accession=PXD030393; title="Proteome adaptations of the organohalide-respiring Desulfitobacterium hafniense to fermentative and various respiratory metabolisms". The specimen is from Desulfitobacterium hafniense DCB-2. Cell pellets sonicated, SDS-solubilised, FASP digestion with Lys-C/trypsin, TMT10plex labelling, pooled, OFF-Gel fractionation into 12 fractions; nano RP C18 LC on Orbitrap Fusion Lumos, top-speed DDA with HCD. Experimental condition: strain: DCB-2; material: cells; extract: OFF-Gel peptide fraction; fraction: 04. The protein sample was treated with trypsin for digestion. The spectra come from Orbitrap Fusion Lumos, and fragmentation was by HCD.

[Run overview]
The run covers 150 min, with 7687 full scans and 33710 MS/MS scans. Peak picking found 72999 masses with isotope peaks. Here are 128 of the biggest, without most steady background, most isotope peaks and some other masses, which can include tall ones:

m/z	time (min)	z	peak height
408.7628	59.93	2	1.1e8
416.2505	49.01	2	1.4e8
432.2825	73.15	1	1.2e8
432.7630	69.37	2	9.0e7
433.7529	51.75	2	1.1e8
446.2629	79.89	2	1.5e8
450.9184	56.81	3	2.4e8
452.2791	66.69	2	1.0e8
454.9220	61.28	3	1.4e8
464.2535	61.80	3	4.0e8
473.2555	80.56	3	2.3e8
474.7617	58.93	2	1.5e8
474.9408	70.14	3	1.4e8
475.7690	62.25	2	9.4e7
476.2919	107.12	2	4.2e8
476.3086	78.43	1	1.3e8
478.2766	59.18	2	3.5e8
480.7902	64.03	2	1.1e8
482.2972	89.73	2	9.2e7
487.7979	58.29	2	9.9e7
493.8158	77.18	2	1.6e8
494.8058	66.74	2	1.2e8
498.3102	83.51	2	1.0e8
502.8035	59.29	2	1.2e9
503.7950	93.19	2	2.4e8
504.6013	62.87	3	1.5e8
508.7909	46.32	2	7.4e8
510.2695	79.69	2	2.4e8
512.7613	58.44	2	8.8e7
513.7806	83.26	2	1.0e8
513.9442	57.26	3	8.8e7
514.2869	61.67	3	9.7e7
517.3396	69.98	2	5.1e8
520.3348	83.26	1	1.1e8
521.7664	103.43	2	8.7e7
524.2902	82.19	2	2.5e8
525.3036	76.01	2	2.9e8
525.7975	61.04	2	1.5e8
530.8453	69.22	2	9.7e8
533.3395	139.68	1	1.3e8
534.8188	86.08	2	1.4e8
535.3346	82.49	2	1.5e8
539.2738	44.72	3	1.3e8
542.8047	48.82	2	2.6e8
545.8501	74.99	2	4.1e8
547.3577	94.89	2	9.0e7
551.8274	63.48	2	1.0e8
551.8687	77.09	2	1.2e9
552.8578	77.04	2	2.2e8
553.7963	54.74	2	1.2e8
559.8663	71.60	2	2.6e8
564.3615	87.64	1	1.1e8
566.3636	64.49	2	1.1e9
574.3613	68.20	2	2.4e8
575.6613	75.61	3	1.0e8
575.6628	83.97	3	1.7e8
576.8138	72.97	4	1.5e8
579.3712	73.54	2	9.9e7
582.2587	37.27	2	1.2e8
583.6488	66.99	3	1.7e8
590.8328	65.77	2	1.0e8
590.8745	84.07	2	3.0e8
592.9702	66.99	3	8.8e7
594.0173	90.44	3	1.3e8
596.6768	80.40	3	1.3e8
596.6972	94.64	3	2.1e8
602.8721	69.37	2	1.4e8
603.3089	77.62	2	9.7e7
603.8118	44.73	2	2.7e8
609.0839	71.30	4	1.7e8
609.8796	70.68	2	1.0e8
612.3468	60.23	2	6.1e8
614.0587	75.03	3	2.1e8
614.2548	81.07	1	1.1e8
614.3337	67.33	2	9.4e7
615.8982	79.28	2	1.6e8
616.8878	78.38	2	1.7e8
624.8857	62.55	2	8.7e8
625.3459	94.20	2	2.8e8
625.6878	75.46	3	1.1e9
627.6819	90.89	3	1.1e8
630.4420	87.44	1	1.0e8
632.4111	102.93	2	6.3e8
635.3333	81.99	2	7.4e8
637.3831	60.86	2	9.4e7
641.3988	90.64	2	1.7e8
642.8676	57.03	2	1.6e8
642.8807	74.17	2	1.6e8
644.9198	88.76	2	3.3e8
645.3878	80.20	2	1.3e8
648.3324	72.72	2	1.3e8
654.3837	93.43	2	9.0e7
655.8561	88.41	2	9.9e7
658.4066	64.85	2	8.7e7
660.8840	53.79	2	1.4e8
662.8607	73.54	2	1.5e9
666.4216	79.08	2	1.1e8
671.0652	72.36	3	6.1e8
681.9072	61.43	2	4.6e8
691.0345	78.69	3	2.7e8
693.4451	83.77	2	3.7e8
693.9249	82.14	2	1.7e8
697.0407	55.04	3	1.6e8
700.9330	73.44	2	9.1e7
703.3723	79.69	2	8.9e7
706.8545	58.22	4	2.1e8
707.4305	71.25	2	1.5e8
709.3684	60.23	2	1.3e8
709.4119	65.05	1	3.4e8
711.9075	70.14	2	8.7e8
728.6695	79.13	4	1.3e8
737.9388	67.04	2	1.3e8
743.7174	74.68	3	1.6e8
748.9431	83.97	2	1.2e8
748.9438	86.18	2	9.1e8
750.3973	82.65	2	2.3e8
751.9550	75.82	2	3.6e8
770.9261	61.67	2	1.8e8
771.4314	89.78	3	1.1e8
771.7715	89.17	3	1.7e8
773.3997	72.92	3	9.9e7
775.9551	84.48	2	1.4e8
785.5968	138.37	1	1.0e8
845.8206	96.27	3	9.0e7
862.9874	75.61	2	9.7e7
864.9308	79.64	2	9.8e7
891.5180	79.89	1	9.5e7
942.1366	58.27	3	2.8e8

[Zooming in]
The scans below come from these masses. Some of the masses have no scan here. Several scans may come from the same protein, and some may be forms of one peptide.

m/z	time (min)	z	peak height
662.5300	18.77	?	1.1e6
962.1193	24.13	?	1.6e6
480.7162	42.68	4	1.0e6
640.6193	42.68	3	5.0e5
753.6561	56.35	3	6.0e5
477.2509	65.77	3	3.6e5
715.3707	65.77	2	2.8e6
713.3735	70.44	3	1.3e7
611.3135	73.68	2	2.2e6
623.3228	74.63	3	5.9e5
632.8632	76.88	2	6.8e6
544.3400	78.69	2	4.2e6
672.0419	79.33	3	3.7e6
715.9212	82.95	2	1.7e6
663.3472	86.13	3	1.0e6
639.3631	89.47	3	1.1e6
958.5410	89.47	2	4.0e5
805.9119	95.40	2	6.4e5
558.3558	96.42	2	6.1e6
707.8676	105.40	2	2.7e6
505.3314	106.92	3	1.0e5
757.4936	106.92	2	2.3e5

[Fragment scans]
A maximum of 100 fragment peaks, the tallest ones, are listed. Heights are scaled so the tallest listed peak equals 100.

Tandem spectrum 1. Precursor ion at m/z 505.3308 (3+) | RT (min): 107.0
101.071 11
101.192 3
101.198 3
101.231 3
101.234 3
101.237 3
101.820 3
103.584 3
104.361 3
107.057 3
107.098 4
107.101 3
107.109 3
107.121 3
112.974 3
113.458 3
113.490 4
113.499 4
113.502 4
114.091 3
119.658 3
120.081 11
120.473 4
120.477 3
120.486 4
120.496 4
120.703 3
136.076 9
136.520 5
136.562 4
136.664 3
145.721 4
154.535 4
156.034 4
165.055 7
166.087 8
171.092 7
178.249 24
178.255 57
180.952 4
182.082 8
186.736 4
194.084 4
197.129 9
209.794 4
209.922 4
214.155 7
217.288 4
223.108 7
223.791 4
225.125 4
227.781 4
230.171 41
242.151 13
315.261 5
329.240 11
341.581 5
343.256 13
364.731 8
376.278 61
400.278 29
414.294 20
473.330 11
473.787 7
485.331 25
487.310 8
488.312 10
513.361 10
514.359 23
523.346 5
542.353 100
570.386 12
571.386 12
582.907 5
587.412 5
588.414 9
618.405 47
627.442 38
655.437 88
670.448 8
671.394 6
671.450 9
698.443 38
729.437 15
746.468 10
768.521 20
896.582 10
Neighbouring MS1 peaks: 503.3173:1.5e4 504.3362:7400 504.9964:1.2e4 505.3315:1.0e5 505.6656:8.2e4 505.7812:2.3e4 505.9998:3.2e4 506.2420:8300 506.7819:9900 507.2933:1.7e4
Proposed sequence: (tmt)-LAAGLLQLEK(tmt) (firm, 99%)
Annotated peaks: 376.278 y1 +K(tmt) | 618.405 y3 +LE | 746.468 y4 +Q | 343.256 b1 +(tmt)-L | 414.294 b2 +A | 485.331 b3 +A | 542.353 b4 +G | 655.437 b5 +L | 768.521 b6 +L | 896.582 b7 +Q | 487.310 y2-H2O | 729.437 y4-NH3 | 364.731 y4-H2O++ | 315.261 a1 | 514.359 a4 | 627.442 a5 | 214.155 int(LQ-CO) | 242.151 int(LQ) | 101.071 imm. Q | 230.171 tag ion

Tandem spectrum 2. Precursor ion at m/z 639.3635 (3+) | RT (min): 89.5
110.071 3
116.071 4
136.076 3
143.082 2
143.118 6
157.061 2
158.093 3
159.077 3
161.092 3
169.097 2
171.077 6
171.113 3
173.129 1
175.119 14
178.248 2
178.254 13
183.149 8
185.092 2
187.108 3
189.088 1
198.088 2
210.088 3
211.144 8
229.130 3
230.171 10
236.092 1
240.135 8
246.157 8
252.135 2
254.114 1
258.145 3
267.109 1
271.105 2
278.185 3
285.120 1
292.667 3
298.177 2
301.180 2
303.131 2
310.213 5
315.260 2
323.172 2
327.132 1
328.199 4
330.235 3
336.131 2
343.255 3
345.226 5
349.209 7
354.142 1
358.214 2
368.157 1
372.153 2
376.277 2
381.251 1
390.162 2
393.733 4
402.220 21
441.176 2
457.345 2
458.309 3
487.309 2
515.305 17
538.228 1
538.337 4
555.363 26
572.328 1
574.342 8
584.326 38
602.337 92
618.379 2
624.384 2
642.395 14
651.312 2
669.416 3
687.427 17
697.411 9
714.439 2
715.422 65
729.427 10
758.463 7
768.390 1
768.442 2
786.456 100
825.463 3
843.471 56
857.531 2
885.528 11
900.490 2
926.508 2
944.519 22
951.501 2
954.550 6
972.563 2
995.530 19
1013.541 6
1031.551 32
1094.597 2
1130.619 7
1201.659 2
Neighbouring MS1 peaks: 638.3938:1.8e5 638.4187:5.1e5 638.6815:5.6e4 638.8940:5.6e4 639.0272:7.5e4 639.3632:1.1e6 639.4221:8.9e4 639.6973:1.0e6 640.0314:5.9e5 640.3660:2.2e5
Proposed sequence: (tmt)-GDLSIAVSTGGSSPIVAR (firm, 99%)
Annotated peaks: 175.119 y1 +R | 246.157 y2 +A | 345.226 y3 +V | 458.309 y4 +I | 555.363 y5 +P | 278.185 y5++ | 642.395 y6 +S | 729.427 y7 +S | 843.471 y9 +GG | 944.519 y10 +T | 1031.551 y11 +S | 1201.659 y13 +AV | 402.220 b2 +(tmt)-GD | 515.305 b3 +L | 602.337 b4 +S | 715.422 b5 +I | 786.456 b6 +A | 885.528 b7 +V | 972.563 b8 +S | 1130.619 b10 +TG | 158.093 y1-NH3 | 229.130 y2-NH3 | 328.199 y3-NH3 | 538.337 y5-NH3 | 624.384 y6-H2O | 825.463 y9-H2O | 926.508 y10-H2O | 1013.541 y11-H2O | 584.326 b4-H2O | 697.411 b5-H2O | 768.442 b6-H2O | 954.550 b8-H2O | 487.309 a3 | 574.342 a4 | 687.427 a5 | 758.463 a6 | 857.531 a7 | 143.118 int(AV-CO) | 159.077 int(TG) | 161.092 int(ST-CO) | 169.097 int(VS-H2O) | 171.077 int(ST-H2O) | 171.113 int(AV) | 183.149 int(PI-CO) | 185.092 int(SP) | 187.108 int(VS) | 189.088 int(ST) | 211.144 int(PI) | 240.135 int(AVS-H2O) | 258.145 int(AVS) | 298.177 int(SPI) | 303.131 int(STGG) | 310.213 int(PIV) | 381.251 int(PIVA) | 230.171 tag ion

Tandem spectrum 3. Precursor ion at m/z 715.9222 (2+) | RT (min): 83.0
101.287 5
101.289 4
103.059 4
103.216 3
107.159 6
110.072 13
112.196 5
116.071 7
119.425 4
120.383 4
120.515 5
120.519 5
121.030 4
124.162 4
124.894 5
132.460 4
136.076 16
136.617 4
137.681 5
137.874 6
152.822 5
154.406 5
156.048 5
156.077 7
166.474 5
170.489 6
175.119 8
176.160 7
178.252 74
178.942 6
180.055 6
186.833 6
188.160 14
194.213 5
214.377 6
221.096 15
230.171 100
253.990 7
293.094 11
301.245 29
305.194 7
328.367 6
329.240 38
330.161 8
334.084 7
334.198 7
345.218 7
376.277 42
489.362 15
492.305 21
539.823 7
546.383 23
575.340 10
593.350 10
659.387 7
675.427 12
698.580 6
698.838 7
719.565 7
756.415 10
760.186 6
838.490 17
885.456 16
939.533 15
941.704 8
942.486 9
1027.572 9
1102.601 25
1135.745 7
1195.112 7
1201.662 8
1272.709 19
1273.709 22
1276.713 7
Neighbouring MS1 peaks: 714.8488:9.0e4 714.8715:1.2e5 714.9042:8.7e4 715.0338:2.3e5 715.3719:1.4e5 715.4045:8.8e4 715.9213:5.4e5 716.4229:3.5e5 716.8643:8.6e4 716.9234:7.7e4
Proposed sequence: (tmt)-VYTYEGLK(tmt) (firm, 99%)
Annotated peaks: 376.277 y1 +K(tmt) | 489.362 y2 +L | 546.383 y3 +G | 675.427 y4 +E | 838.490 y5 +Y | 939.533 y6 +T | 1102.601 y7 +Y | 329.240 b1 +(tmt)-V | 492.305 b2 +Y | 593.350 b3 +T | 756.415 b4 +Y | 885.456 b5 +E | 942.486 b6 +G | 575.340 b3-H2O | 301.245 a1 | 136.076 imm. Y | 230.171 tag ion

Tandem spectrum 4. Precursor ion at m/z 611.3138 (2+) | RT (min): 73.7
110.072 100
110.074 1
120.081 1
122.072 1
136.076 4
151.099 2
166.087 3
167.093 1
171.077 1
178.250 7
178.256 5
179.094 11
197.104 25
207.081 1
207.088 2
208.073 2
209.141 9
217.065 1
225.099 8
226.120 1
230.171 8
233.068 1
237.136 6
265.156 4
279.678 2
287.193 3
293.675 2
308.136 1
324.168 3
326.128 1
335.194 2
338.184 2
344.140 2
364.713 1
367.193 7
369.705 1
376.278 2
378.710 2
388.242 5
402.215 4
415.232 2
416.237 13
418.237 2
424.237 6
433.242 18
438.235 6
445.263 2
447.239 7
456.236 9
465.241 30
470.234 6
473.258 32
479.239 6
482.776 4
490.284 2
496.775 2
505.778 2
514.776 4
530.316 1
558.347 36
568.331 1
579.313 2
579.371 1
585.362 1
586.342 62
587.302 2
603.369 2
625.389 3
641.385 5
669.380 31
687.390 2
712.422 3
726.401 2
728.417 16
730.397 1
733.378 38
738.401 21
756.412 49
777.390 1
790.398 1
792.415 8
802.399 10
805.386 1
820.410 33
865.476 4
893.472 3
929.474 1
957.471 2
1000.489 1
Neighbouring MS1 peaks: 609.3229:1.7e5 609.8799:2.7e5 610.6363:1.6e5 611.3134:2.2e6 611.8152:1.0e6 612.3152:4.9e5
Proposed sequence: (tmt)-GEGIM(ox)SHVF (firm, 99%)
Annotated peaks: 166.087 y1 +F | 265.156 y2 +V | 402.215 y3 +H | 287.193 b1 +(tmt)-G | 416.237 b2 +E | 473.258 b3 +G | 586.342 b4 +I | 733.378 b5 +M(ox) | 820.410 b6 +S | 957.471 b7 +H | 479.239 b7++ | 568.331 b4-H2O | 669.380 b5-CH4SO | 756.412 b6-CH4SO | 802.399 b6-H2O | 893.472 b7-CH4SO | 470.234 b7-H2O++ | 388.242 a2 | 445.263 a3 | 558.347 a4 | 792.415 a6 | 929.474 a7 | 579.313 p-CH4SO++ | 197.104 int(SH-CO) | 207.088 int(SH-H2O) | 209.141 int(HV-CO) | 225.099 int(SH) | 237.136 int(HV) | 324.168 int(SHV) | 110.072 imm. H | 120.081 imm. F | 230.171 tag ion

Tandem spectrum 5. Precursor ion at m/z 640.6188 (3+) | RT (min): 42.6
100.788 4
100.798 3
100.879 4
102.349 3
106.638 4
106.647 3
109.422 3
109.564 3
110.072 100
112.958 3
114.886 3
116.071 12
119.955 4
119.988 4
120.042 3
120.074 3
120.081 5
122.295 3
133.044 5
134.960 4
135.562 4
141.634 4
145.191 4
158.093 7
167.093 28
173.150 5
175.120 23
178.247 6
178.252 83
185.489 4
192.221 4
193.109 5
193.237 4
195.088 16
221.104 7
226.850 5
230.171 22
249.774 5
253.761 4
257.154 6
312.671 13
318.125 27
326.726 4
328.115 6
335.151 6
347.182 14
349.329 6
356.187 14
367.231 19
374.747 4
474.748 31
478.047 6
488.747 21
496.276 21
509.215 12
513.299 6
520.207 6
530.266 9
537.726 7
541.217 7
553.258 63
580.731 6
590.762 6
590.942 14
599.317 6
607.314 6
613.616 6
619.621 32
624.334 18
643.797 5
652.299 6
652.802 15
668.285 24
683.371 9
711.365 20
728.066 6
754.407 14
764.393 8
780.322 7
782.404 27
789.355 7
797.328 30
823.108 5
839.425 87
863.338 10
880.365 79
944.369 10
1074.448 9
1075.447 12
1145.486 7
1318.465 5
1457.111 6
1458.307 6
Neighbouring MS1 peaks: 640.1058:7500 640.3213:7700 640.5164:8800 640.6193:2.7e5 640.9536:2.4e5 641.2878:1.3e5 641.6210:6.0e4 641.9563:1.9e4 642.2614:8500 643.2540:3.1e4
Proposed sequence: (tmt)-HEQSAGHM(ox)EDAFC(cam)R (firm, 99%)
Annotated peaks: 175.120 y1 +R | 335.151 y2 +C(cam) | 553.258 y4 +AF | 668.285 y5 +D | 797.328 y6 +E | 944.369 y7 +M(ox) | 541.217 y8++ +H | 367.231 b1 +(tmt)-H | 496.276 b2 +E | 624.334 b3 +Q | 312.671 b3++ | 711.365 b4 +S | 356.187 b4++ | 782.404 b5 +A | 839.425 b6 +G | 488.747 b7++ +H | 158.093 y1-NH3 | 318.125 y2-NH3 | 880.365 y7-CH4SO | 509.215 y8-CH4SO++ | 1074.448 y9-CH4SO | 1145.486 y10-CH4SO | 347.182 b4-H2O++ | 764.393 b5-H2O | 683.371 a4 | 754.407 a5 | 167.093 int(GH-CO) | 195.088 int(GH) | 110.072 imm. H | 120.081 imm. F | 133.044 imm. C(cam) | 230.171 tag ion | 1075.447 y9-CH4SO isotope

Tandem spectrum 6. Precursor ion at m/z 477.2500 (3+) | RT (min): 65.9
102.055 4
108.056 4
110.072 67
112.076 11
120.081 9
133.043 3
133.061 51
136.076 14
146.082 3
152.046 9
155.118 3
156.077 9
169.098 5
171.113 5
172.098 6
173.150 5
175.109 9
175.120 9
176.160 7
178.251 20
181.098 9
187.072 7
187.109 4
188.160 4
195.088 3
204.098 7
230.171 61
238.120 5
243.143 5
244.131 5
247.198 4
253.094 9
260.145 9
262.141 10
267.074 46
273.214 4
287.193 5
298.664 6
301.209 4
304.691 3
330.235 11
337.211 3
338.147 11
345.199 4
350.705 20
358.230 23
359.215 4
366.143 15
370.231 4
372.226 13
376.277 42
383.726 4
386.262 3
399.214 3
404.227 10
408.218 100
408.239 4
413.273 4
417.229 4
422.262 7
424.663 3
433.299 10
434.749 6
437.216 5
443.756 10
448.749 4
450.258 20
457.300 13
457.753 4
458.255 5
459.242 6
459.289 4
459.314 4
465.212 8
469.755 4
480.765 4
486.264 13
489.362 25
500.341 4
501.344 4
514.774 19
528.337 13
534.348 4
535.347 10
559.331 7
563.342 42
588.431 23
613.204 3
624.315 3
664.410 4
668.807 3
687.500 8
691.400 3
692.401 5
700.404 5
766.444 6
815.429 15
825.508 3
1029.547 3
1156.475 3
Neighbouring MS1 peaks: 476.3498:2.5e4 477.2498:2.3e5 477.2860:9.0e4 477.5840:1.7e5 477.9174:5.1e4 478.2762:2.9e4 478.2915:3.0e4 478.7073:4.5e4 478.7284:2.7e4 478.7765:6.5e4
Proposed sequence: (tmt)-GYIHDVGGPTAN (firm, 99%)
Annotated peaks: 133.061 y1 +N | 204.098 y2 +A | 287.193 b1 +(tmt)-G | 450.258 b2 +Y | 563.342 b3 +I | 700.404 b4 +H | 350.705 b4++ | 815.429 b5 +D | 408.218 b5++ | 457.753 b6++ +V | 486.264 b7++ +G | 514.774 b8++ +G | 187.072 y2-NH3 | 399.214 b5-H2O++ | 448.749 b6-H2O++ | 422.262 a2 | 535.347 a3 | 110.072 imm. H | 136.076 imm. Y | 230.171 tag ion | 458.255 b6++ isotope

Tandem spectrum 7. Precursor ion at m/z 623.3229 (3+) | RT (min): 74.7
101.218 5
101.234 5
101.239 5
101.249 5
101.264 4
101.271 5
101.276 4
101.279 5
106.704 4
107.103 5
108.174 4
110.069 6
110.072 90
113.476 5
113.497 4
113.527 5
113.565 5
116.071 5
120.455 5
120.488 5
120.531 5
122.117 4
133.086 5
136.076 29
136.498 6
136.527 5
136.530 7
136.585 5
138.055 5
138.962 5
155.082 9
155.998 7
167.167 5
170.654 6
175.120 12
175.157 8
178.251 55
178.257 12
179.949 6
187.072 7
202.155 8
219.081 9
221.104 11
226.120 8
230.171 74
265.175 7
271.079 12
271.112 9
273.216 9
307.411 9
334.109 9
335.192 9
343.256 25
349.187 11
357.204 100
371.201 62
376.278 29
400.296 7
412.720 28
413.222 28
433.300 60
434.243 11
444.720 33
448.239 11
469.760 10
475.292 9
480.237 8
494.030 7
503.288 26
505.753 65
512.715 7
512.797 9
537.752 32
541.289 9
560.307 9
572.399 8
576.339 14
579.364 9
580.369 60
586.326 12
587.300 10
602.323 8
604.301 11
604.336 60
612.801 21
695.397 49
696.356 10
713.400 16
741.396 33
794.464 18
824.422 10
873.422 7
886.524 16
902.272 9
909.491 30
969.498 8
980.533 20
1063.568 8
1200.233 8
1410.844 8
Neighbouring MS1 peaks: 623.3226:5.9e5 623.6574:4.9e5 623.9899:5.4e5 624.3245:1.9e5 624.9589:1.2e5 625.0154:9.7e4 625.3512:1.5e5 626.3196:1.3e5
Proposed sequence: (tmt)-IC(cam)THM(ox)ADVDFGK(tmt) (firm, 99%)
Annotated peaks: 376.278 y1 +K(tmt) | 433.300 y2 +G | 580.369 y3 +F | 695.397 y4 +D | 794.464 y5 +V | 909.491 y6 +D | 980.533 y7 +A | 343.256 b1 +(tmt)-I | 503.288 b2 +C(cam) | 604.336 b3 +T | 741.396 b4 +H | 371.201 b4++ | 444.720 b5++ +M(ox) | 480.237 b6++ +A | 537.752 b7++ +D | 1063.568 y8-CH4SO | 586.326 b3-H2O | 475.292 a2 | 576.339 a3 | 713.400 a4 | 187.072 int(AD) | 219.081 int(M(ox)A) | 334.109 int(M(ox)AD) | 110.072 imm. H | 230.171 tag ion

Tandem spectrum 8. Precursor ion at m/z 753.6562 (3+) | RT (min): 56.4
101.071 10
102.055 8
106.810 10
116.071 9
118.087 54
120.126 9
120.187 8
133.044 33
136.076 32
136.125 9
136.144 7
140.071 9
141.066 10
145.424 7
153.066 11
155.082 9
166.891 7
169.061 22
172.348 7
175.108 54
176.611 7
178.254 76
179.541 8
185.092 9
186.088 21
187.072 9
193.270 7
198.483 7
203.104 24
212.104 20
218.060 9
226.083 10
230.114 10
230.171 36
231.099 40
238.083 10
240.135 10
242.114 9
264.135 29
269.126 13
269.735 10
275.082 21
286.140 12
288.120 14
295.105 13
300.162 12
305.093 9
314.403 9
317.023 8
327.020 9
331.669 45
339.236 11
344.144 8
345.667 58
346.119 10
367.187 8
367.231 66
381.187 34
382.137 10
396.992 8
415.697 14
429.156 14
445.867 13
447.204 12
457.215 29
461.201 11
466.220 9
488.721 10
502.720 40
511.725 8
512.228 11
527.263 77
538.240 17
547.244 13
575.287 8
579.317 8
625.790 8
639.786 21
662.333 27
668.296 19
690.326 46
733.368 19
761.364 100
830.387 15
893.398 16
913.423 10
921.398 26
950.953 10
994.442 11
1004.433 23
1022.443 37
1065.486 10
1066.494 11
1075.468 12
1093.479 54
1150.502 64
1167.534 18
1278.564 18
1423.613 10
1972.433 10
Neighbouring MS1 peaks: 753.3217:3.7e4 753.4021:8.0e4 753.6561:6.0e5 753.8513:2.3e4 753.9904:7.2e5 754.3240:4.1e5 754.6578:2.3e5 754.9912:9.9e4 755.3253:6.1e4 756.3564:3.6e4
Proposed sequence: (tmt)-HC(cam)YAC(cam)TAGQGSSC(cam)GGATEGV (firm, 99%)
Annotated peaks: 118.087 y1 +V | 175.108 y2 +G | 367.231 b1 +(tmt)-H | 527.263 b2 +C(cam) | 264.135 b2++ | 690.326 b3 +Y | 345.667 b3++ | 761.364 b4 +A | 381.187 b4++ | 921.398 b5 +C(cam) | 461.201 b5++ | 1022.443 b6 +T | 511.725 b6++ | 1093.479 b7 +A | 547.244 b7++ | 1150.502 b8 +G | 1278.564 b9 +Q | 639.786 b9++ | 668.296 b10++ +G | 286.140 y3-H2O | 1004.433 b6-H2O | 502.720 b6-H2O++ | 1075.468 b7-H2O | 538.240 b7-H2O++ | 339.236 a1 | 662.333 a3 | 733.368 a4 | 893.398 a5 | 994.442 a6 | 1065.486 a7 | 169.061 int(EG-H2O) | 186.088 int(GQ) | 187.072 int(EG) | 203.104 int(TE-CO) | 212.104 int(TAG-H2O) | 218.060 int(C(cam)G) | 230.114 int(TAG) | 231.099 int(TE) | 275.082 int(C(cam)GG) | 288.120 int(TEG) | 305.093 int(SC(cam)G) | 346.119 int(C(cam)GGA) | 101.071 imm. Q | 102.055 imm. E | 133.044 imm. C(cam) | 136.076 imm. Y | 230.171 tag ion | 1066.494 a7 isotope

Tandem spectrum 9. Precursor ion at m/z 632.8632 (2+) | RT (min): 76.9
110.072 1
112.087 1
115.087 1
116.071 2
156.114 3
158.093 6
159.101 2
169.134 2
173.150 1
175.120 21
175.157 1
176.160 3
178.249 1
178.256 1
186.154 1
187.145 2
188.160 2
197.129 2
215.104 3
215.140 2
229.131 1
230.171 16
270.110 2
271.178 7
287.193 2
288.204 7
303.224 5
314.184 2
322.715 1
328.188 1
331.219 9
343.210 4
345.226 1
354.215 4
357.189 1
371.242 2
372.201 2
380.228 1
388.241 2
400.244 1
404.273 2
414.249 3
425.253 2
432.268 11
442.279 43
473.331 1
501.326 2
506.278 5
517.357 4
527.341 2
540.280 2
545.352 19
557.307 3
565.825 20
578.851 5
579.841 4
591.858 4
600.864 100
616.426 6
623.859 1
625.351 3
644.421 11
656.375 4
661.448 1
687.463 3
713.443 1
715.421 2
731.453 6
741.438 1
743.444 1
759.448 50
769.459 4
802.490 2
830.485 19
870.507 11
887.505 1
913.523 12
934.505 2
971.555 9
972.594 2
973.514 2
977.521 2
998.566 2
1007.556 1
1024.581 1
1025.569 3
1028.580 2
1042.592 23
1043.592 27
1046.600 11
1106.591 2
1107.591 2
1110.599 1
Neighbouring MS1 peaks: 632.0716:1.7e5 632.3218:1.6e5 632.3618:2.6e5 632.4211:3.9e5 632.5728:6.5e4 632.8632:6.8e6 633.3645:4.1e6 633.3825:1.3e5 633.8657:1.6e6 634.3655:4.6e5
Proposed sequence: (tmt)-TTLVDAM(ox)LR (firm, 99%)
Annotated peaks: 175.120 y1 +R | 288.204 y2 +L | 506.278 y4 +AM(ox) | 934.505 y8 | 331.219 b1 +(tmt)-T | 432.268 b2 +T | 545.352 b3 +L | 644.421 b4 +V | 759.448 b5 +D | 830.485 b6 +A | 977.521 b7 +M(ox) | 158.093 y1-NH3 | 271.178 y2-NH3 | 371.242 y3-CH4SO | 442.279 y4-CH4SO | 557.307 y5-CH4SO | 656.375 y6-CH4SO | 769.459 y7-CH4SO | 870.507 y8-CH4SO | 527.341 b3-H2O | 741.438 b5-H2O | 913.523 b7-CH4SO | 303.224 a1 | 404.273 a2 | 517.357 a3 | 616.426 a4 | 731.453 a5 | 802.490 a6 | 600.864 p-CH4SO++ | 623.859 p-H2O++ | 328.188 int(LVD) | 112.087 imm. R-NH3 | 230.171 tag ion

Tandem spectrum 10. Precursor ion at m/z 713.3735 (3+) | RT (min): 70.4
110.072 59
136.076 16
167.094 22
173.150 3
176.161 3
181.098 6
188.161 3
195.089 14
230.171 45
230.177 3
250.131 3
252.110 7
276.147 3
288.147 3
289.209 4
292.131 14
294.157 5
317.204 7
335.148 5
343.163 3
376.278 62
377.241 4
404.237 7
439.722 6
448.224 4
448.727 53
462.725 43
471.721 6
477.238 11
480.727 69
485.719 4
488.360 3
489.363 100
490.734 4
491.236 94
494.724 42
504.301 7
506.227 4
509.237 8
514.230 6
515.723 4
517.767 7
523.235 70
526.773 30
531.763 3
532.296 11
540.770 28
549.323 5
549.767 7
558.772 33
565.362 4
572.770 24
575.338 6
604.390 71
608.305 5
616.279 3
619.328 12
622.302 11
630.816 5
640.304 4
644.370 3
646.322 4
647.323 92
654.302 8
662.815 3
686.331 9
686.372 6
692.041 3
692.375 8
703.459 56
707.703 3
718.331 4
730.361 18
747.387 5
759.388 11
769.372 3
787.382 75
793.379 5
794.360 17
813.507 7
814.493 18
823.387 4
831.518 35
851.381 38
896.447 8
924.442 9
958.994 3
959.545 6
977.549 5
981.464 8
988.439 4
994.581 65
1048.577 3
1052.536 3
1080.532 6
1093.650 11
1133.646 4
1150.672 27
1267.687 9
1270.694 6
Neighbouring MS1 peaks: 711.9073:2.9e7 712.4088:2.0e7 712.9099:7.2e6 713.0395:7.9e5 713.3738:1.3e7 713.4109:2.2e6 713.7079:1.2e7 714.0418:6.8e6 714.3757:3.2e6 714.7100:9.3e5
Proposed sequence: (tmt)-SSQDM(ox)GHGVYQVDIK(tmt) (firm, 99%)
Annotated peaks: 376.278 y1 +K(tmt) | 489.363 y2 +I | 604.390 y3 +D | 703.459 y4 +V | 831.518 y5 +Q | 994.581 y6 +Y | 1093.650 y7 +V | 1150.672 y8 +G | 644.370 y9++ +H | 317.204 b1 +(tmt)-S | 404.237 b2 +S | 532.296 b3 +Q | 647.323 b4 +D | 794.360 b5 +M(ox) | 851.381 b6 +G | 988.439 b7 +H | 494.724 b7++ | 523.235 b8++ +G | 572.770 b9++ +V | 654.302 b10++ +Y | 718.331 b11++ +Q | 813.507 y5-H2O | 814.493 y5-NH3 | 977.549 y6-NH3 | 1133.646 y8-NH3 | 730.361 b5-CH4SO | 787.382 b6-CH4SO | 924.442 b7-CH4SO | 485.719 b7-H2O++ | 981.464 b8-CH4SO | 514.230 b8-H2O++ | 1080.532 b9-CH4SO | 289.209 a1 | 504.301 a3 | 619.328 a4 | 823.387 a6 | 692.041 p-CH4SO+++ | 707.703 p-NH3+++ | 167.094 int(GH-CO) | 195.089 int(GH) | 252.110 int(GHG) | 292.131 int(YQ) | 294.157 int(HGV) | 343.163 int(QVD) | 448.224 int(GVYQ) | 506.227 int(YQVD) | 110.072 imm. H | 136.076 imm. Y | 230.171 tag ion

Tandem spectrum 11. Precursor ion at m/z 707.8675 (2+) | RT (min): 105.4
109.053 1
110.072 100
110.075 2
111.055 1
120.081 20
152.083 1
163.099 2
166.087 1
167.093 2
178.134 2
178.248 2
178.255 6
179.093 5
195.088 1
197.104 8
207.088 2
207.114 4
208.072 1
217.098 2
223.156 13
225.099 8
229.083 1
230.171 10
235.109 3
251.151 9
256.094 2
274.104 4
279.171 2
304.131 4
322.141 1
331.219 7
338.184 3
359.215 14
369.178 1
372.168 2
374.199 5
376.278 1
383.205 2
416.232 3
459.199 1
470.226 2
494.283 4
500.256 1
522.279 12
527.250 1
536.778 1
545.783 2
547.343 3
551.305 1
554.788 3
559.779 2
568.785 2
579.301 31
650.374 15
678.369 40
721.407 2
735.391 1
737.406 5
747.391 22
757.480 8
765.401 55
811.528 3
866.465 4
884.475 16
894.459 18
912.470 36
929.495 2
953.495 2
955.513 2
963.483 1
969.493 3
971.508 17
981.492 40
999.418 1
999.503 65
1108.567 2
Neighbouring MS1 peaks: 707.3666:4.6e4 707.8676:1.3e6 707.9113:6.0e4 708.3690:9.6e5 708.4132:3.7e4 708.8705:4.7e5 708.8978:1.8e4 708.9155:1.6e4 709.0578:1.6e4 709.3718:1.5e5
Proposed sequence: (tmt)-EYGVSFSHLF (firm, 99%)
Annotated peaks: 166.087 y1 +F | 279.171 y2 +L | 416.232 y3 +H | 359.215 b1 +(tmt)-E | 522.279 b2 +Y | 579.301 b3 +G | 678.369 b4 +V | 765.401 b5 +S | 912.470 b6 +F | 999.503 b7 +S | 568.785 b8++ +H | 747.391 b5-H2O | 894.459 b6-H2O | 981.492 b7-H2O | 559.779 b8-H2O++ | 331.219 a1 | 494.283 a2 | 551.305 a3 | 650.374 a4 | 737.406 a5 | 884.475 a6 | 971.508 a7 | 197.104 int(SH-CO) | 207.088 int(SH-H2O) | 207.114 int(SF-CO) | 217.098 int(SF-H2O) | 223.156 int(HL-CO) | 225.099 int(SH) | 235.109 int(SF) | 251.151 int(HL) | 304.131 int(SFS-H2O) | 322.141 int(SFS) | 338.184 int(SHL) | 372.168 int(FSH) | 459.199 int(SFSH) | 110.072 imm. H | 120.081 imm. F | 230.171 tag ion

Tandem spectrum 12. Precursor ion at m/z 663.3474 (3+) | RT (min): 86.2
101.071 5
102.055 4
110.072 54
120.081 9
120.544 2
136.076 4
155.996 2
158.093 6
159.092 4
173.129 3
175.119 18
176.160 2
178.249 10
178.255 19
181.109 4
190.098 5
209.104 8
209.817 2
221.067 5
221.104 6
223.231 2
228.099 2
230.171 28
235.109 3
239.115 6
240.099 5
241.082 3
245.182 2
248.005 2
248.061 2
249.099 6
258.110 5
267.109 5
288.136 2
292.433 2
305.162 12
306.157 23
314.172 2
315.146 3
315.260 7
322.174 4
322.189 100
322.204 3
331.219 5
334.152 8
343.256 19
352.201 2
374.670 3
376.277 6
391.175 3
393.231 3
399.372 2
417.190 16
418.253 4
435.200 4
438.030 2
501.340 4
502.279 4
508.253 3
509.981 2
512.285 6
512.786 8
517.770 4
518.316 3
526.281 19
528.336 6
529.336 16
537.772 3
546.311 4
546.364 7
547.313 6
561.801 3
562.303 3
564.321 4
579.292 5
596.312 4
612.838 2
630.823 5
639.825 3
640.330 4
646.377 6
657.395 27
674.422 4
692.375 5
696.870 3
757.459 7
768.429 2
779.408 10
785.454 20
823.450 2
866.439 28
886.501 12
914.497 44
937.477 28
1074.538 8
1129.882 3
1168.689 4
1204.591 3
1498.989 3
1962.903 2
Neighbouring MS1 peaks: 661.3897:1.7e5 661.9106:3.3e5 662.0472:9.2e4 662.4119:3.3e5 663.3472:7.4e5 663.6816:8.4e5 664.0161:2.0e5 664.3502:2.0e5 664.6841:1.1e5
Proposed sequence: (tmt)-LWQQEHASSLAADFR (firm, 99%)
Annotated peaks: 175.119 y1 +R | 322.189 y2 +F | 508.253 y4 +AD | 579.292 y5 +A | 692.375 y6 +L | 779.408 y7 +S | 866.439 y8 +S | 937.477 y9 +A | 1074.538 y10 +H | 537.772 y10++ | 343.256 b1 +(tmt)-L | 529.336 b2 +W | 657.395 b3 +Q | 785.454 b4 +Q | 914.497 b5 +E | 526.281 b6++ +H | 561.801 b7++ +A | 158.093 y1-NH3 | 305.162 y2-NH3 | 768.429 b4-NH3 | 517.770 b6-NH3++ | 596.312 b8-H2O++ | 639.825 b9-H2O++ | 315.260 a1 | 501.340 a2 | 757.459 a4 | 886.501 a5 | 181.109 int(HA-CO) | 209.104 int(HA) | 239.115 int(EH-CO) | 240.099 int(QE-H2O) | 249.099 int(EH-H2O) | 258.110 int(QE) | 267.109 int(EH) | 315.146 int(WQ) | 101.071 imm. Q | 102.055 imm. E | 110.072 imm. H | 120.081 imm. F | 159.092 imm. W | 230.171 tag ion | 562.303 b7++ isotope | 640.330 b9-H2O++ isotope

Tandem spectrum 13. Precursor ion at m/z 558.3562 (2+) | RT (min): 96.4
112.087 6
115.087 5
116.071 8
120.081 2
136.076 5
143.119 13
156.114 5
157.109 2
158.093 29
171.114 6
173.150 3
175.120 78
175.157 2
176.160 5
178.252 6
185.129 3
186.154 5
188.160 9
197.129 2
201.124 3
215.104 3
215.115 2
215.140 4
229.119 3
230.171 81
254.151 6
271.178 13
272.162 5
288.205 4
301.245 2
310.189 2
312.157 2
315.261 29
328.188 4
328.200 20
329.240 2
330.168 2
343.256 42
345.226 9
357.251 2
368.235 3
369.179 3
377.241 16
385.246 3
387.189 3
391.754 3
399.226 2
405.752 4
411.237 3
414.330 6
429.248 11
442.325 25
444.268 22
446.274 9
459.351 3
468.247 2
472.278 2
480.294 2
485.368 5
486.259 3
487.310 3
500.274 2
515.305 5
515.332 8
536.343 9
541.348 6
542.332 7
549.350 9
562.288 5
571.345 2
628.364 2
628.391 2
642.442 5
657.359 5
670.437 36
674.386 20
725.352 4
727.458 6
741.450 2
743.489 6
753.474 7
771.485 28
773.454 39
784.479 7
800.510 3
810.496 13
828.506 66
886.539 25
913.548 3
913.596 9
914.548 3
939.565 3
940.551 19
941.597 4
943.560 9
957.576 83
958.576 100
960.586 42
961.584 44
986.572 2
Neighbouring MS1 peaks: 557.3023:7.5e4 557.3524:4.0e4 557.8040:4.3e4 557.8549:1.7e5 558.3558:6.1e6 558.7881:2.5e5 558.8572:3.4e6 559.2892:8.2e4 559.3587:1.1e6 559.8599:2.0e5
Proposed sequence: (tmt)-LVDLTGLR (firm, 99%)
Annotated peaks: 175.120 y1 +R | 288.205 y2 +L | 345.226 y3 +G | 446.274 y4 +T | 674.386 y6 +DL | 773.454 y7 +V | 343.256 b1 +(tmt)-L | 442.325 b2 +V | 670.437 b4 +DL | 771.485 b5 +T | 828.506 b6 +G | 941.597 b7 +L | 157.109 y1-H2O | 158.093 y1-NH3 | 271.178 y2-NH3 | 328.200 y3-NH3 | 429.248 y4-NH3 | 541.348 y5-H2O | 542.332 y5-NH3 | 657.359 y6-NH3 | 753.474 b5-H2O | 810.496 b6-H2O | 315.261 a1 | 414.330 a2 | 642.442 a4 | 743.489 a5 | 800.510 a6 | 913.596 a7 | 549.350 p-H2O++ | 143.119 int(GL-CO) | 171.114 int(GL) | 197.129 int(LT-H2O) | 201.124 int(DL-CO) | 215.104 int(VD) | 215.140 int(LT) | 229.119 int(DL) | 254.151 int(LTG-H2O) | 272.162 int(LTG) | 312.157 int(DLT-H2O) | 328.188 int(VDL) | 330.168 int(DLT) | 385.246 int(LTGL) | 387.189 int(DLTG) | 112.087 imm. R-NH3 | 230.171 tag ion

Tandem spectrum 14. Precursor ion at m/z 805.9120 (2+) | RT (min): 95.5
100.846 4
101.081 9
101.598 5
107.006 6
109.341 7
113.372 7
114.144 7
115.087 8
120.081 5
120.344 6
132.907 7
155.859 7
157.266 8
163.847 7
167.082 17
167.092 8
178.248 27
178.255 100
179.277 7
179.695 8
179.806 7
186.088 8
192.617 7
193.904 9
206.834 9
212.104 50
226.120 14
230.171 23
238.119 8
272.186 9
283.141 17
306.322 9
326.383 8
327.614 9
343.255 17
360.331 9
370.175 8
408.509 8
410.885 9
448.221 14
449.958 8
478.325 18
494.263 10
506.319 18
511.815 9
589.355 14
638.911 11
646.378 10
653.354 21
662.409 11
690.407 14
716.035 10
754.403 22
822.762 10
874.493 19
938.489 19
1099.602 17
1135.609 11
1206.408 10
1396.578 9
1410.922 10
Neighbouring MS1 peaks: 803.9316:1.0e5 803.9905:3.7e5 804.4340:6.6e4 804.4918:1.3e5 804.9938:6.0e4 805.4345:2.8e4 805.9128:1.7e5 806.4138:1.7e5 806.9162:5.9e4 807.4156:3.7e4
Proposed sequence: (tmt)-LYM(ox)TPSPQPNAF (firm, 99%)
Annotated peaks: 448.221 y4 | 343.255 b1 +(tmt)-L | 506.319 b2 +Y | 653.354 b3 +M(ox) | 754.403 b4 +T | 938.489 b6 +PS | 589.355 b3-CH4SO | 690.407 b4-CH4SO | 874.493 b6-CH4SO | 1099.602 b8-CH4SO | 478.325 a2 | 120.081 imm. F | 230.171 tag ion

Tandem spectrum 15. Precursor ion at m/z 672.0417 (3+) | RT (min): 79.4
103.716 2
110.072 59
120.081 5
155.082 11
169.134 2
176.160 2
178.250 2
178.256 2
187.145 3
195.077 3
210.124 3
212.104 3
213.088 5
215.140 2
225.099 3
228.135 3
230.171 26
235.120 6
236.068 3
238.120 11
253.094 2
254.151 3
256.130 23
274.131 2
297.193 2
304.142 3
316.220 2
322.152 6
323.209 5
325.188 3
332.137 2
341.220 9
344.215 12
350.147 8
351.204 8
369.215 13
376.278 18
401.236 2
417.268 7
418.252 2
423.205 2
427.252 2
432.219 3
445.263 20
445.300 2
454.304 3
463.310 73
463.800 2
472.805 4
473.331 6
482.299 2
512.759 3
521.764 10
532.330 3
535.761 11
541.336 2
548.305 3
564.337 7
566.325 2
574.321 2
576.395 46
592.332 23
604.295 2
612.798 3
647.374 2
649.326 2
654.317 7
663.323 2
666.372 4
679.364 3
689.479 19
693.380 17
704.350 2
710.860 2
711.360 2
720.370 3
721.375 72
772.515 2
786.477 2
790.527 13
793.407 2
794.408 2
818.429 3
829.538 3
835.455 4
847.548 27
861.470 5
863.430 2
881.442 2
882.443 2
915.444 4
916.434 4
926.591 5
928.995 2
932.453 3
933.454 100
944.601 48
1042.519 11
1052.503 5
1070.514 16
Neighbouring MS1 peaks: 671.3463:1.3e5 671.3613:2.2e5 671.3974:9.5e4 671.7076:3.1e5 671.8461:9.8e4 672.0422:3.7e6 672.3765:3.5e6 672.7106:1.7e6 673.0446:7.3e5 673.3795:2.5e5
Proposed sequence: (tmt)-NTFEPDHPGTLISK(tmt) (firm, 99%)
Annotated peaks: 376.278 y1 +K(tmt) | 463.310 y2 +S | 576.395 y3 +I | 689.479 y4 +L | 790.527 y5 +T | 847.548 y6 +G | 944.601 y7 +P | 472.805 y7++ | 541.336 y8++ +H | 647.374 y10++ +PD | 344.215 b1 +(tmt)-N | 445.263 b2 +T | 592.332 b3 +F | 721.375 b4 +E | 818.429 b5 +P | 933.454 b6 +D | 1070.514 b7 +H | 535.761 b7++ | 612.798 b9++ +PG | 663.323 b10++ +T | 445.300 y2-H2O | 772.515 y5-H2O | 829.538 y6-H2O | 926.591 y7-H2O | 463.800 y7-H2O++ | 532.330 y8-H2O++ | 427.252 b2-H2O | 574.321 b3-H2O | 704.350 b4-NH3 | 915.444 b6-H2O | 916.434 b6-NH3 | 1052.503 b7-H2O | 654.317 b10-H2O++ | 710.860 b11-H2O++ | 316.220 a1 | 417.268 a2 | 564.337 a3 | 693.380 a4 | 1042.519 a7 | 666.372 p-NH3+++ | 155.082 int(PG) | 187.145 int(TL-CO) | 213.088 int(PD) | 215.140 int(TL) | 225.099 int(DH-CO) | 235.120 int(HP) | 238.120 int(PGT-H2O) | 253.094 int(DH) | 256.130 int(PGT) | 350.147 int(PDH) | 369.215 int(PGTL) | 482.299 int(PGTLI) | 110.072 imm. H | 120.081 imm. F | 230.171 tag ion | 711.360 b11-H2O++ isotope

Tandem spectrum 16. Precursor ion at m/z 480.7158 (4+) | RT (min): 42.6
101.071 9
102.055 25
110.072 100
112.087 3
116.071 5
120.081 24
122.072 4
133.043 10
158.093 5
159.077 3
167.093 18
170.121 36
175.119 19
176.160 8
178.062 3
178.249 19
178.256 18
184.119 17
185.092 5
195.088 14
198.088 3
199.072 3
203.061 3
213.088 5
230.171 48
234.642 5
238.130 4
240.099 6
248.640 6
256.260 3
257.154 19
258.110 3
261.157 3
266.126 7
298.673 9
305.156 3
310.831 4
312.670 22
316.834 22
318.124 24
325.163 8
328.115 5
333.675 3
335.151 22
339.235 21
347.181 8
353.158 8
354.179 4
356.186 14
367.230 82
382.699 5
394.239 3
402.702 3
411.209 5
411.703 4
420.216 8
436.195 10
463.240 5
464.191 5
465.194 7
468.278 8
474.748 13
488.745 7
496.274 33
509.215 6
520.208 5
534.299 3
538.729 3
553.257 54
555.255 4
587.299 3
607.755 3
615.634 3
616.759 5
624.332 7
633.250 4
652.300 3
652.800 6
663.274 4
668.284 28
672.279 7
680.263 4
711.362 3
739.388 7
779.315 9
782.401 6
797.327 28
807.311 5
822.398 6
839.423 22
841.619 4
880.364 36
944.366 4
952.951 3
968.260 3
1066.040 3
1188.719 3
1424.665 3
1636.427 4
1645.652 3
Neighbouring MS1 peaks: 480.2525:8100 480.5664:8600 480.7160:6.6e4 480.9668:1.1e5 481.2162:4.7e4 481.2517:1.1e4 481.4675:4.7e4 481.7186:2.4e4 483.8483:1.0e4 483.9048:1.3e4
The same neutral mass as scan 5, at another charge and at about the same time. Recurring here: scan 5's b6, b7++, y1, y2, y4, y5, y6 and y7.
Proposed sequence: (tmt)-HEQSAGHM(ox)EDAFC(cam)R (firm, 99%)
Annotated peaks: 175.119 y1 +R | 335.151 y2 +C(cam) | 553.257 y4 +AF | 668.284 y5 +D | 797.327 y6 +E | 944.366 y7 +M(ox) | 367.230 b1 +(tmt)-H | 184.119 b1++ | 496.274 b2 +E | 248.640 b2++ | 624.332 b3 +Q | 312.670 b3++ | 711.362 b4 +S | 356.186 b4++ | 782.401 b5 +A | 839.423 b6 +G | 420.216 b6++ | 488.745 b7++ +H | 158.093 y1-NH3 | 318.124 y2-NH3 | 465.194 y3-NH3 | 779.315 y6-H2O | 880.364 y7-CH4SO | 347.181 b4-H2O++ | 382.699 b5-H2O++ | 822.398 b6-NH3 | 411.209 b6-H2O++ | 411.703 b6-NH3++ | 339.235 a1 | 468.278 a2 | 159.077 int(SA) | 167.093 int(GH-CO) | 195.088 int(GH) | 240.099 int(EQ-H2O) | 258.110 int(EQ) | 266.126 int(AGH) | 353.158 int(SAGH) | 101.071 imm. Q | 102.055 imm. E | 110.072 imm. H | 112.087 imm. R-NH3 | 120.081 imm. F | 133.043 imm. C(cam) | 230.171 tag ion

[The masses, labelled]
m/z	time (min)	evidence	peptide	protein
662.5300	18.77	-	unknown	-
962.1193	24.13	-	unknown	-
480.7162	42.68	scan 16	(tmt)-HEQSAGHM(ox)EDAFC(cam)R	Sulfoacetaldehyde acetyltransferase (B8FXN4)
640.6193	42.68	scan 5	(tmt)-HEQSAGHM(ox)EDAFC(cam)R	Sulfoacetaldehyde acetyltransferase (B8FXN4)
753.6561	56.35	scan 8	(tmt)-HC(cam)YAC(cam)TAGQGSSC(cam)GGATEGV	Radical SAM domain protein (B8FS89)
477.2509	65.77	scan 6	(tmt)-GYIHDVGGPTAN	Radical SAM domain protein (B8G088)
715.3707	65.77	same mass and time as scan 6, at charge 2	(tmt)-GYIHDVGGPTAN	Radical SAM domain protein (B8G088)
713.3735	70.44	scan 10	(tmt)-SSQDM(ox)GHGVYQVDIK(tmt)	Chemotaxis protein CheA (B8FTS1)
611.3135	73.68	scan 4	(tmt)-GEGIM(ox)SHVF	bipA
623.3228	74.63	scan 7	(tmt)-IC(cam)THM(ox)ADVDFGK(tmt)	ABC transporter related (B8FP85)
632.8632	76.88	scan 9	(tmt)-TTLVDAM(ox)LR	bipA
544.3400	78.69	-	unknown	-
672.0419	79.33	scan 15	(tmt)-NTFEPDHPGTLISK(tmt)	aspartate kinase (B8G1K9)
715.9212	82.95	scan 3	(tmt)-VYTYEGLK(tmt)	bipA
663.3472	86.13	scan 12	(tmt)-LWQQEHASSLAADFR	Putative formate dehydrogenase formation protein FdhE (B8FUK3)
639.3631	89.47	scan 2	(tmt)-GDLSIAVSTGGSSPIVAR	precorrin-2 dehydrogenase (B8G2M4)
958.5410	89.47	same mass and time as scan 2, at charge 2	(tmt)-GDLSIAVSTGGSSPIVAR	precorrin-2 dehydrogenase (B8G2M4)
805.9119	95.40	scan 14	(tmt)-LYM(ox)TPSPQPNAF	htpX
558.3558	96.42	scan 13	(tmt)-LVDLTGLR	aspartate kinase (B8G1K9)
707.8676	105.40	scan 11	(tmt)-EYGVSFSHLF	Radical SAM domain protein (B8FS89)
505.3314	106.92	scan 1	(tmt)-LAAGLLQLEK(tmt)	Chemotaxis protein CheA (B8FTS1)
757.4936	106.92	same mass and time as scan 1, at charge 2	(tmt)-LAAGLLQLEK(tmt)	Chemotaxis protein CheA (B8FTS1)

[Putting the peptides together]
- Scans 1 and 10: 2 peptides of Chemotaxis protein CheA (Dhaf_4155, B8FTS1). These scans cover residues 31-40 and 175-189 of its 729 residues.
- Scans 3, 4 and 9: 3 peptides of Large ribosomal subunit assembly factor BipA (bipA, B8FWE0). These scans cover residues 20-28, 255-262 and 462-470 of its 610 residues.
- Scans 8 and 11: 2 peptides of Radical SAM domain protein (Dhaf_3861, B8FS89). These scans cover residues 209-218 and 308-327 of its 327 residues.
- Scans 13 and 15: 2 peptides of aspartate kinase (Dhaf_3243, B8G1K9). These scans cover residues 163-170 and 294-307 of its 460 residues.